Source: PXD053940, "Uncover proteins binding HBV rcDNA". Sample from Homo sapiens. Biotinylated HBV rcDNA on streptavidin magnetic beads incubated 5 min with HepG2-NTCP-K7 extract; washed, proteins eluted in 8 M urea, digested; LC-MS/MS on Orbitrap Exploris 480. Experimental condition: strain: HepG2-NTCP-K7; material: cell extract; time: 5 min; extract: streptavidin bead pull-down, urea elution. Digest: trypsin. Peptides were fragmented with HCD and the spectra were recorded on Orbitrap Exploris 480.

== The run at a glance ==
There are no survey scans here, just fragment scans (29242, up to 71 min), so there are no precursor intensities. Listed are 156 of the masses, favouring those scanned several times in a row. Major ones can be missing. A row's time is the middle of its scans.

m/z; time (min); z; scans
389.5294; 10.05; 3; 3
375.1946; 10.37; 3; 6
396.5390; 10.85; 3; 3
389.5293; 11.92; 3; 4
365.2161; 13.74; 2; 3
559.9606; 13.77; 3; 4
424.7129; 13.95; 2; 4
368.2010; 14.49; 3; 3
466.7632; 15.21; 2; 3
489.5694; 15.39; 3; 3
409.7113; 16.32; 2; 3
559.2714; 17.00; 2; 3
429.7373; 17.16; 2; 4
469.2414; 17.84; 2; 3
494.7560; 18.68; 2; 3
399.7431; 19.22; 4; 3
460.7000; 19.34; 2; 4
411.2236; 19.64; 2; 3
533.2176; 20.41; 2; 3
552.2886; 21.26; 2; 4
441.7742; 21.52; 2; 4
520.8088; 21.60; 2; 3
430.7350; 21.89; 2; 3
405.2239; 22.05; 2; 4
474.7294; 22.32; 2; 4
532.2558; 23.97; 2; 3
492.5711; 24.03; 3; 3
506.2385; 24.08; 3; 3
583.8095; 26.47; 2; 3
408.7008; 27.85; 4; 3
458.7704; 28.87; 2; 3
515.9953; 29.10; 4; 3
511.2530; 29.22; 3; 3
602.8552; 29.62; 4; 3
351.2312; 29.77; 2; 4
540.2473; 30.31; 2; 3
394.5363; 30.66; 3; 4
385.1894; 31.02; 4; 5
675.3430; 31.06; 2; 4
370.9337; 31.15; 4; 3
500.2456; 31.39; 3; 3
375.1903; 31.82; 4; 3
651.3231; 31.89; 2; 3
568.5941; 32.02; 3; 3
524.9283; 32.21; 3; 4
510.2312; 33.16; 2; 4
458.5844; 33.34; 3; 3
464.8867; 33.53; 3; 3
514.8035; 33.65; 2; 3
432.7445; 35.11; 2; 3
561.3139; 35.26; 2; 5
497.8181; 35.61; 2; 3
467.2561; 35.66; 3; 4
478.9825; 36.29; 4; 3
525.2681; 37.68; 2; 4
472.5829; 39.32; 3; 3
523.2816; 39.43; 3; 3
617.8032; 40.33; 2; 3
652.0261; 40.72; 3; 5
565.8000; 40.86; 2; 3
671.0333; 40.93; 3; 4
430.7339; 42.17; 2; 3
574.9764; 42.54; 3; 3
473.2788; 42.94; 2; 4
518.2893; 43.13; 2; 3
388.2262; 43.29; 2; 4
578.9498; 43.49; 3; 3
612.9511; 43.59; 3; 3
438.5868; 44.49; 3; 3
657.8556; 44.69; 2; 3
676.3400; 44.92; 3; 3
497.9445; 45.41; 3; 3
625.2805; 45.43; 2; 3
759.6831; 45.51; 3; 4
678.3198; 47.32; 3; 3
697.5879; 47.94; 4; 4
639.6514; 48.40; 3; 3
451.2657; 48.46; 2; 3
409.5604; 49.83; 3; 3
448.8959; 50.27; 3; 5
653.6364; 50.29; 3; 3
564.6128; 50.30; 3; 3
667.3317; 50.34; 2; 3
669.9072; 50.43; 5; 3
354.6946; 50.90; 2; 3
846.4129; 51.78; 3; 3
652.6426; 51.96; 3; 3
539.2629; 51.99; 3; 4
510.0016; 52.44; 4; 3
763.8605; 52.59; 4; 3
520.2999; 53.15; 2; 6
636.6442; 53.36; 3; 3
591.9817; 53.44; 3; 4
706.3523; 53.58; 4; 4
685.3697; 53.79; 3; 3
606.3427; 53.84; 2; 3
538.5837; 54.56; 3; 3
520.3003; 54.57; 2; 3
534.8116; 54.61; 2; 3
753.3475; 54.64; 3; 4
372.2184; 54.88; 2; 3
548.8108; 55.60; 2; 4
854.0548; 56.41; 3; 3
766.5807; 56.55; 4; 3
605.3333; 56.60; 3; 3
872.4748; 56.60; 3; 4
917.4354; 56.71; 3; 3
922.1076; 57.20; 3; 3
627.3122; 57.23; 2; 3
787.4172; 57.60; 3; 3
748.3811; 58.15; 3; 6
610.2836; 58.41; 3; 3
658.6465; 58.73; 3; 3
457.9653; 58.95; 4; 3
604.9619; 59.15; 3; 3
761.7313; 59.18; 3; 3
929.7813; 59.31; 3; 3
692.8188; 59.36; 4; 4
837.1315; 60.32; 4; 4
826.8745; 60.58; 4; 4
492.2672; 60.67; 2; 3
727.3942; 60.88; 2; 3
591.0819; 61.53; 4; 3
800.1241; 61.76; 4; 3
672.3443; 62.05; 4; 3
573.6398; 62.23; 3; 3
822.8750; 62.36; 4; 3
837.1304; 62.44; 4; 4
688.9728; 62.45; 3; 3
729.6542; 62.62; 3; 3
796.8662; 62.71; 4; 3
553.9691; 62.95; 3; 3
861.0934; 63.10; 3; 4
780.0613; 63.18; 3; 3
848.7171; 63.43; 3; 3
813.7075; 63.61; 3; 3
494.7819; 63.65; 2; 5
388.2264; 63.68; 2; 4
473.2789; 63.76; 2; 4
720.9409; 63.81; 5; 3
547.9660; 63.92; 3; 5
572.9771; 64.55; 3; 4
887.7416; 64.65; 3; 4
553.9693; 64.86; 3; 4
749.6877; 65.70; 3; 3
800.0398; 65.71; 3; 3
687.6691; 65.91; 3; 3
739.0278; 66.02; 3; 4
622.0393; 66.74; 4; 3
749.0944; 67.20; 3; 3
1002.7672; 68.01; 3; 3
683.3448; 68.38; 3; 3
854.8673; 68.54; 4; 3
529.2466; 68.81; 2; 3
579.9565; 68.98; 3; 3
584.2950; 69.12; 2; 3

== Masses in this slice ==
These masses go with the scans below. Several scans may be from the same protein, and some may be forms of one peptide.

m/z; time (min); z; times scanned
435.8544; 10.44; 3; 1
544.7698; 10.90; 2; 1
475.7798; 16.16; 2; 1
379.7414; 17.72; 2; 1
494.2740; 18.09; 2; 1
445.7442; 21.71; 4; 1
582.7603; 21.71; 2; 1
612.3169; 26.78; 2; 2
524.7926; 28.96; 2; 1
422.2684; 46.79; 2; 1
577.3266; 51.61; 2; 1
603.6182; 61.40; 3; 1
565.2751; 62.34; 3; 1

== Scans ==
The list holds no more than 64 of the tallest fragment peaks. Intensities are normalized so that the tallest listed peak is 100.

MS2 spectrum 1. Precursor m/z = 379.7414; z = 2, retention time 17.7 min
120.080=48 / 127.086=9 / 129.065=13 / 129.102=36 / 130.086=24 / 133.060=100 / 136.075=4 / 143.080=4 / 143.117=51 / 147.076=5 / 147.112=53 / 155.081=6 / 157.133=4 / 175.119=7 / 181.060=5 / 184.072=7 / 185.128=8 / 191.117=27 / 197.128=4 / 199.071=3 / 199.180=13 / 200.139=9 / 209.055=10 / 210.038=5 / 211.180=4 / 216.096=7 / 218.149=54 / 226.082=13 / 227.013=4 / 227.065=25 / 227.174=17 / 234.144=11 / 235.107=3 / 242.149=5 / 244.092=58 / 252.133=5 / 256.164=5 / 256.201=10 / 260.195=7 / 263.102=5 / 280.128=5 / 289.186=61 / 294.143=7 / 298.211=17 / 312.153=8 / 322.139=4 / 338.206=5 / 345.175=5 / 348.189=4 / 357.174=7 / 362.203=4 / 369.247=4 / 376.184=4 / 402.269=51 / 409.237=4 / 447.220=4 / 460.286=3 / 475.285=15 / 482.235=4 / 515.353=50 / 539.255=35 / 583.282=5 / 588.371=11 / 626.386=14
Possible identities: no reliable match

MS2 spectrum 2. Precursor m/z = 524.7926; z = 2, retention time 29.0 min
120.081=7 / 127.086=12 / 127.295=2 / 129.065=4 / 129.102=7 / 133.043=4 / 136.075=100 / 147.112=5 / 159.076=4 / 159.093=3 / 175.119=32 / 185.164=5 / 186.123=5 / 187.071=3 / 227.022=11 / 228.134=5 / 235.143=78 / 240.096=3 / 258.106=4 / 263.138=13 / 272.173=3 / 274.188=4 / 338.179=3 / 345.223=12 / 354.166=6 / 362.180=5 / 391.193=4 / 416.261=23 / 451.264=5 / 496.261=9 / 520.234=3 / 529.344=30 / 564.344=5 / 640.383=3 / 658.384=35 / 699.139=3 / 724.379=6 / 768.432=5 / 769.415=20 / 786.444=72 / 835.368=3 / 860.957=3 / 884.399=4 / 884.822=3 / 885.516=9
Possible identities:
1) YVQELAAVR: 99%
Ions assigned: 136.08 is immonium Y, 175.12 is y1, 228.13 is VQ internal, 235.14 is a2, 240.10 is QE-H2O internal, 258.11 is QE internal, 263.14 is b2, 274.19 is y2, 345.22 is y3, 391.19 is b3, 416.26 is y4, 520.23 is b4, 529.34 is y5, 640.38 is y6-H2O, 658.38 is y6, 768.43 is y7-H2O, 769.42 is y7-NH3, 786.44 is y7, 885.52 is y8

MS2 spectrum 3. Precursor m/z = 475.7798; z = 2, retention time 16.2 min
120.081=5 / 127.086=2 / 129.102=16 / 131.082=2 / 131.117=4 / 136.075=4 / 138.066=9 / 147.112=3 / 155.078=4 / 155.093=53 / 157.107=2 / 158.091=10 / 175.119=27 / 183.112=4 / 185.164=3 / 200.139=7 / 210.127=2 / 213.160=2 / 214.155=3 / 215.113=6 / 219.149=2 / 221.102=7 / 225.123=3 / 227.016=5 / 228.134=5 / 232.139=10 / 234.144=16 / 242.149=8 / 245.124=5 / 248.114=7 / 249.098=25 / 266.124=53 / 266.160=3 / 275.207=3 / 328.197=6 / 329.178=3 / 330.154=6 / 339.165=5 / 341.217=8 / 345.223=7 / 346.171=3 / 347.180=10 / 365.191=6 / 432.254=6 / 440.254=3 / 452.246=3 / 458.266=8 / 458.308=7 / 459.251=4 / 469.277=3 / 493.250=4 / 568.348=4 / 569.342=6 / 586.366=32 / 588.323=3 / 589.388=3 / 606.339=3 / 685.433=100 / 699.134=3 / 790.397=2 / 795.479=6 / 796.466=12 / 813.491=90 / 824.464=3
Possible identities:
1) HQVQLLGR: 99%
Ions assigned: 157.11 is y1-H2O, 158.09 is y1-NH3, 175.12 is y1, 200.14 is QV-CO internal, 214.16 is QL-CO internal, 215.11 is y2-NH3, 228.13 is QV internal, 232.14 is y2, 242.15 is QL internal, 248.11 is b2-H2O, 249.10 is b2-NH3, 266.12 is b2, 328.20 is y3-NH3, 341.22 is VQL internal, 345.22 is y3, 347.18 is b3-H2O, 365.19 is b3, 458.31 is y4, 469.28 is QVQL internal, 493.25 is b4, 569.34 is y5-NH3, 586.37 is y5, 588.32 is b5-H2O, 606.34 is b5, 685.43 is y6, 796.47 is y7-NH3, 813.49 is y7

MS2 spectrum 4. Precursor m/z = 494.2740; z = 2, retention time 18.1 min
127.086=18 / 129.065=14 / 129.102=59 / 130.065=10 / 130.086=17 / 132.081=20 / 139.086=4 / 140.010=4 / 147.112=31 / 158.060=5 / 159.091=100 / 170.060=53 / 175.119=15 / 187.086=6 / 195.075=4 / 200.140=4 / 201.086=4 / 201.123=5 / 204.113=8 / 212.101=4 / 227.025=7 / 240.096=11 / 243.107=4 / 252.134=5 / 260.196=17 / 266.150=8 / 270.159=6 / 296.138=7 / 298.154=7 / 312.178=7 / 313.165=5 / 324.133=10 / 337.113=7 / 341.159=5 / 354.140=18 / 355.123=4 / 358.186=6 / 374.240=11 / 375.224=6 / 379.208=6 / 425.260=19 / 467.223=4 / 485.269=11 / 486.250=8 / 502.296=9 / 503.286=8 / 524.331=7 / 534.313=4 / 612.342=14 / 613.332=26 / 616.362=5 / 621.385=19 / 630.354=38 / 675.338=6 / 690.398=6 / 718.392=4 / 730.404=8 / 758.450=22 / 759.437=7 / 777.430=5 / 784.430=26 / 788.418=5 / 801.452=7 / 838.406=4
Possible identities:
1) WK[Carbamyl]QQNLK: 90%
Ions assigned: 129.10 is y1-H2O, 130.09 is y1-NH3, 147.11 is y1, 159.09 is immonium W, 260.20 is y2, 341.16 is b2-NH3, 358.19 is b2, 374.24 is y3, 485.27 is prec-H2O²⁺, 502.30 is y4, 613.33 is y5-NH3, 630.35 is y5, 784.43 is y6-NH3, 801.45 is y6

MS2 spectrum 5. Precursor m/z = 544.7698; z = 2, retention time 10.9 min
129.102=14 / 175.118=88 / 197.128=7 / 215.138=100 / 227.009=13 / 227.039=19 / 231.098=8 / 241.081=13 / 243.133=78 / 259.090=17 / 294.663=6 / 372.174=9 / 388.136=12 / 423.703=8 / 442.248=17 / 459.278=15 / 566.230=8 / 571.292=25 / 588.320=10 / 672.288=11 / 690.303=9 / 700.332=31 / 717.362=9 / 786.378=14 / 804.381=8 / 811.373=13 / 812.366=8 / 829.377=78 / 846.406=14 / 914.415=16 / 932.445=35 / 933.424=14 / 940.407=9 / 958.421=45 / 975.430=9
Possible identities:
1) ELEEERAGR: 90%
2) LEEEERAGR: 5%
Ions assigned, taking the likeliest candidate: 175.12 is y1, 215.14 is a2, 231.10 is EE-CO internal, 241.08 is EE-H2O internal, 243.13 is b2, 259.09 is EE internal, 294.66 is y5²⁺, 372.17 is b3, 388.14 is EEE internal, 423.70 is y7²⁺, 442.25 is y4-NH3, 459.28 is y4, 571.29 is y5-NH3, 588.32 is y5, 700.33 is y6-NH3, 717.36 is y6, 829.38 is y7-NH3, 846.41 is y7, 914.42 is b8

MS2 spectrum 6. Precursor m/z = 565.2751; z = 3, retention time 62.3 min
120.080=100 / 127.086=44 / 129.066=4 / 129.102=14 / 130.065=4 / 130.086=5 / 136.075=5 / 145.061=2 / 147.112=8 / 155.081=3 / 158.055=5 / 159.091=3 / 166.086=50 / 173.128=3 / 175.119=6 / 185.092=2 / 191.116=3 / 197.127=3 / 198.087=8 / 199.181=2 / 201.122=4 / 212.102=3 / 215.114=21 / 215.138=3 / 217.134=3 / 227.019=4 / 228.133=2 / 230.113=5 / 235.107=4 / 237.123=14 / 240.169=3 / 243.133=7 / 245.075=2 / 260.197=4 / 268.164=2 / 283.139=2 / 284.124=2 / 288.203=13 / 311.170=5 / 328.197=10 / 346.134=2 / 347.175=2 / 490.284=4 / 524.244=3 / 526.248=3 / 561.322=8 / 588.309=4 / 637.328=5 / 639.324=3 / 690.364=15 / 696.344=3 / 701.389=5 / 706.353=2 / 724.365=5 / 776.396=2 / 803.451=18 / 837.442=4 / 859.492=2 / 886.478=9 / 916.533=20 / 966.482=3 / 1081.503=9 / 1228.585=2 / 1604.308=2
Possible identities:
1) KEEHLSIEDFTQAF: 99%
Ions assigned: 120.08 is immonium F, 166.09 is y1, 185.09 is b3-H2O²⁺, 237.12 is y2, 524.24 is b4, 637.33 is b5, 706.35 is b6-H2O, 724.37 is b6, 837.44 is b7, 966.48 is b8, 1081.50 is b9, 1228.59 is b10

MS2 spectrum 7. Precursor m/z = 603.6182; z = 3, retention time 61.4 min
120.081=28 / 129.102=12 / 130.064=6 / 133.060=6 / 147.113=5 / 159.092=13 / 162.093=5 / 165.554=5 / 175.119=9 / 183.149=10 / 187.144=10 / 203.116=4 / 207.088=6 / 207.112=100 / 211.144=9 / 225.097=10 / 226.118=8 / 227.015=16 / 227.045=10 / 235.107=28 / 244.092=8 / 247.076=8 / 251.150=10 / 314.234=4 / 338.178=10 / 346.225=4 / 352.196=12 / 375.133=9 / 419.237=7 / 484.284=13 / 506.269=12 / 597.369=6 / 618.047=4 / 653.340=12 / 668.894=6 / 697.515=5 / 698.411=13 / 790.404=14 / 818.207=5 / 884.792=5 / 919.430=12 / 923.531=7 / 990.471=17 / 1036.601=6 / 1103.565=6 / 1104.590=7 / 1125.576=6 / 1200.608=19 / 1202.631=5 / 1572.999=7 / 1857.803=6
Possible identities:
1) SFMDQPLAEHFSPFR: 99%
Ions assigned: 120.08 is immonium F, 175.12 is y1, 183.15 is PL-CO internal, 207.11 is a2, 211.14 is PL internal, 226.12 is QP internal, 235.11 is b2, 244.09 is DQ internal, 247.08 is MD internal, 375.13 is MDQ internal, 419.24 is y3, 506.27 is y4, 653.34 is y5, 790.40 is y6, 919.43 is y7, 990.47 is y8, 1103.57 is y9, 1200.61 is y10

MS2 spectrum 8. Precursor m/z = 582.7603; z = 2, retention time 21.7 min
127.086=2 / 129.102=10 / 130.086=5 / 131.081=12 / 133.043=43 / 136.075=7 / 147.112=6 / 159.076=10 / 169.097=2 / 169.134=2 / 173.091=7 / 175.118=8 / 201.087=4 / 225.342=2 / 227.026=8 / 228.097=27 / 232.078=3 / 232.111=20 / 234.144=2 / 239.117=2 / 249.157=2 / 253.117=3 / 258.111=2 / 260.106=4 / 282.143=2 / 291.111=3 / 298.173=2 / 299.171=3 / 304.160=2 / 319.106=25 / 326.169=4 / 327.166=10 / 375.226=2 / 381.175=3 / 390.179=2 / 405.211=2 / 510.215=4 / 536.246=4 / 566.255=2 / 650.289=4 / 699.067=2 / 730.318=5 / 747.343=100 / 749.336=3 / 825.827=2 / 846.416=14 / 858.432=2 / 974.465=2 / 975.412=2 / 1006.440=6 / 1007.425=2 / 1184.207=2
Possible identities:
1) SAC[Carbamidomethyl]VPNMTER: 99%
Ions assigned: 131.08 is a2, 133.04 is immonium C(cam), 159.08 is b2, 175.12 is y1, 232.11 is C[Carbamidomethyl]V-CO internal, 260.11 is C[Carbamidomethyl]V internal, 291.11 is a3, 304.16 is y2, 319.11 is b3, 405.21 is y3, 536.25 is y4, 650.29 is y5, 730.32 is y6-NH3, 747.34 is y6, 846.42 is y7, 1006.44 is y8

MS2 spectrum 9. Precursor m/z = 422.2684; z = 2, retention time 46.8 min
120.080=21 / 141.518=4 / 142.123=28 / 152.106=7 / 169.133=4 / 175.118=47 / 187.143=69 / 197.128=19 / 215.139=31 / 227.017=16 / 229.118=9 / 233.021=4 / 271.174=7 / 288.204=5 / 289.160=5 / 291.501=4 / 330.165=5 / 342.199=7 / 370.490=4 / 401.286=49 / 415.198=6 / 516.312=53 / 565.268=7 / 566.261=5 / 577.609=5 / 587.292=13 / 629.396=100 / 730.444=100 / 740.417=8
Possible identities:
1) ITLDLIR: 99%
Ions assigned: 175.12 is y1, 187.14 is a2, 197.13 is b2-H2O, 215.14 is b2, 229.12 is LD internal, 271.17 is y2-NH3, 288.20 is y2, 330.17 is TLD internal, 342.20 is LDL internal, 401.29 is y3, 516.31 is y4, 629.40 is y5, 730.44 is y6

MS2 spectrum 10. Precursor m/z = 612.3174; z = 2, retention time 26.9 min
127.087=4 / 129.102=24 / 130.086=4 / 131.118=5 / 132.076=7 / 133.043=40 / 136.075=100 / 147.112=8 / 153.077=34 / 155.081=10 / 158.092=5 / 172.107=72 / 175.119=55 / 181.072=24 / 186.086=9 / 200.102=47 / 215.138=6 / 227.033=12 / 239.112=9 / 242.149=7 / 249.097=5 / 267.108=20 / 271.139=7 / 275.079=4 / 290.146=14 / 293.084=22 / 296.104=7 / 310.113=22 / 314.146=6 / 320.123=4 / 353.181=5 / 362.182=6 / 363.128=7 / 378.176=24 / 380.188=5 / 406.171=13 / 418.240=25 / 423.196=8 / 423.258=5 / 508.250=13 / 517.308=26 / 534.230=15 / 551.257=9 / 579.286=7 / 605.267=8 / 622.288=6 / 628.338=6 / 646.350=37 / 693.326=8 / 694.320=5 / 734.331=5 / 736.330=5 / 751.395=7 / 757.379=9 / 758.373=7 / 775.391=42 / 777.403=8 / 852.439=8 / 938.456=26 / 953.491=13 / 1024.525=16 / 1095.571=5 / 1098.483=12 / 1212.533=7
Possible identities:
1) [Carbamidomethyl]-AAATTAQEYLK: 75%
Ions assigned: 129.10 is y1-H2O, 130.09 is y1-NH3, 136.08 is immonium Y, 147.11 is y1, 172.11 is a2, 200.10 is b2, 271.14 is b3, 423.26 is y3, 751.40 is y6, 852.44 is y7, 953.49 is y8, 1024.53 is y9, 1095.57 is y10

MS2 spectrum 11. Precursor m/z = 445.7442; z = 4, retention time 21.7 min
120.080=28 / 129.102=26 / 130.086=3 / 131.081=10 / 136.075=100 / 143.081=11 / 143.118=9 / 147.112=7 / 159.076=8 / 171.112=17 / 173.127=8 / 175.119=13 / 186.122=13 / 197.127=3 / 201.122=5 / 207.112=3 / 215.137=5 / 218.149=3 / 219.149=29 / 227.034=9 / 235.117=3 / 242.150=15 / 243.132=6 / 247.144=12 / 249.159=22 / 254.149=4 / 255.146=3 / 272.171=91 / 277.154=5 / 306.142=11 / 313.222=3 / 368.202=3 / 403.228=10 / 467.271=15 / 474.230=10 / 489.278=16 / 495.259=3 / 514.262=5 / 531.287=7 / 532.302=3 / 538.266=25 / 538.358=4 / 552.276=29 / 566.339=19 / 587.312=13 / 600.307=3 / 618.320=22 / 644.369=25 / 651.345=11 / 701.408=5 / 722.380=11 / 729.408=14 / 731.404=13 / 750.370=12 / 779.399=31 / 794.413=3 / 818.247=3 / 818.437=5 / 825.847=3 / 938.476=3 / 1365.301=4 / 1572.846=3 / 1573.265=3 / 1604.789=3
Possible identities:
1) [Carbamyl]-RPAVVYIGSAGKPHER: 65%
Ions assigned: 136.08 is immonium Y, 175.12 is y1, 368.20 is b3, 467.27 is b4, 538.27 is y4, 566.34 is b5, 701.41 is a6, 729.41 is b6, 794.41 is y7, 938.48 is y9

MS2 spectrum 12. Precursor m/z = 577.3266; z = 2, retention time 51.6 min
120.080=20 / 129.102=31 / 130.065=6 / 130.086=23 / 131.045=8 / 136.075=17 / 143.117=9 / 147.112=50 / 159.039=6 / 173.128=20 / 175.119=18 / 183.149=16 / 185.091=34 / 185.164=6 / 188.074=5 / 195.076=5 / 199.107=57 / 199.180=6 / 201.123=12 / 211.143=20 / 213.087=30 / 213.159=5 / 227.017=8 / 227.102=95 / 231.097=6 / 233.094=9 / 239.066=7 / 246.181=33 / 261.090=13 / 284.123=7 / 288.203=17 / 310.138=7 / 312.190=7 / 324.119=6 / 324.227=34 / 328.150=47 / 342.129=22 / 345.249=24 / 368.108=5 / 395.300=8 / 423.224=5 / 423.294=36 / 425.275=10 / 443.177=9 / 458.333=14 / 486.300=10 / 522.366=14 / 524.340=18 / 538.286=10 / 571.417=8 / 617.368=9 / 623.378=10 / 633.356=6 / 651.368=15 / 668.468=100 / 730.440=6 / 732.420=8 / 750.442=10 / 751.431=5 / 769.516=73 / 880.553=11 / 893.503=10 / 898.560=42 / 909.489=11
Possible identities:
1) [Carbamyl]-DPETPIIVVK: 80%
Ions assigned: 129.10 is y1-H2O, 130.09 is y1-NH3, 131.05 is a1, 147.11 is y1, 159.04 is b1, 246.18 is y2, 310.14 is PET-H2O internal, 312.19 is TPI internal, 324.23 is PII internal, 328.15 is PET internal, 345.25 is y3, 423.29 is PIIV internal, 425.28 is TPII internal, 458.33 is y4, 522.37 is PIIVV internal, 538.29 is PETPI internal, 571.42 is y5, 651.37 is PETPII internal, 668.47 is y6, 769.52 is y7, 880.55 is y8-H2O, 898.56 is y8

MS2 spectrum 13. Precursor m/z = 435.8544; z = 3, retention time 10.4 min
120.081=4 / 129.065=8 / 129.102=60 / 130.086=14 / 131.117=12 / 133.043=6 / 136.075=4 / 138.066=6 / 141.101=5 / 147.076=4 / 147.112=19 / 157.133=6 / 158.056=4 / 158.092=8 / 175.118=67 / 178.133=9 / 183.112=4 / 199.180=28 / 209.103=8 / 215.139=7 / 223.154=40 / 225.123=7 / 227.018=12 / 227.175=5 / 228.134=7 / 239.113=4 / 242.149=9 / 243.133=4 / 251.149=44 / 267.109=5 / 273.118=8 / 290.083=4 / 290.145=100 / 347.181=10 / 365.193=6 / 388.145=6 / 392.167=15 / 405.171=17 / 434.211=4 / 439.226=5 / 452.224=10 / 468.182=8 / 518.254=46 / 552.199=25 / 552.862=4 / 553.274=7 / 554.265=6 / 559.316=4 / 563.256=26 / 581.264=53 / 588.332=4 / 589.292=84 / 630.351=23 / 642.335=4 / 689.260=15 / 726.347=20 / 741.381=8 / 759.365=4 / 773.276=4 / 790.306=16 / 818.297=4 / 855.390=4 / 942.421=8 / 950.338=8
Possible identities:
1) IIEC[Carbamidomethyl]THC[Carbamidomethyl]GC[Carbamidomethyl]R: 99%
Ions assigned: 133.04 is immonium C(cam), 158.09 is y1-NH3, 175.12 is y1, 199.18 is a2, 227.18 is b2, 392.17 is y3, 552.20 is y4, 689.26 is y5, 773.28 is y6-NH3, 790.31 is y6, 950.34 is y7
Looks chimeric with: HLNSEHALDDR/3 at m/z 436.21, with 251.15 is b2, 290.15 is y2, 365.19 is b3, 405.17 is y3, 452.22 is b4, 518.25 is y4, 581.26 is b5, 589.29 is y5, 726.35 is y6, 855.39 is y7, 942.42 is y8

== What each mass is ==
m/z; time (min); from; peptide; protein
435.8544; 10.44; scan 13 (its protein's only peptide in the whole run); IIEC[Carbamidomethyl]THC[Carbamidomethyl]GC[Carbamidomethyl]R; BUD31 (rests on one peptide)
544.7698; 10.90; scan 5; ELEEERAGR; NUMA1
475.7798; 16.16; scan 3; HQVQLLGR; DDX23
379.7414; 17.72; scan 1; not assigned; -
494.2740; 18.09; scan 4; WK[Carbamyl]QQNLK; VIL1
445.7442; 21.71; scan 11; [Carbamyl]-RPAVVYIGSAGKPHER (uncertain); DDX23, if the peptide is right
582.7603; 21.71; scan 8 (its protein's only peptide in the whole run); SAC[Carbamidomethyl]VPNMTER; PEG10 (or a close relative) (rests on one peptide)
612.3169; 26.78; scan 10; [Carbamidomethyl]-AAATTAQEYLK (uncertain); VIL1, if the peptide is right
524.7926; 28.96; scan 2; YVQELAAVR; NUMA1
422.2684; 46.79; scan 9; ITLDLIR; SRBD1
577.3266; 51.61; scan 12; [Carbamyl]-DPETPIIVVK (uncertain); VIL1, if the peptide is right
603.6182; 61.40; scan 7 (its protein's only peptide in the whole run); SFMDQPLAEHFSPFR; SKP2 (rests on one peptide)
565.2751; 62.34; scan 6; KEEHLSIEDFTQAF; VIL1

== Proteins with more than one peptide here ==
- Scans 2 and 5: 2 peptides of Nuclear mitotic apparatus protein 1 (NUMA1, Q14980). These scans cover residues 756-764 and 1476-1484 of its 2115 residues.
- Scans 4 and 6: 2 peptides of Villin-1 (VIL1, P09327). These scans cover residues 789-802 and 815-821 of its 827 residues. Scans 10 and 12 may belong here too.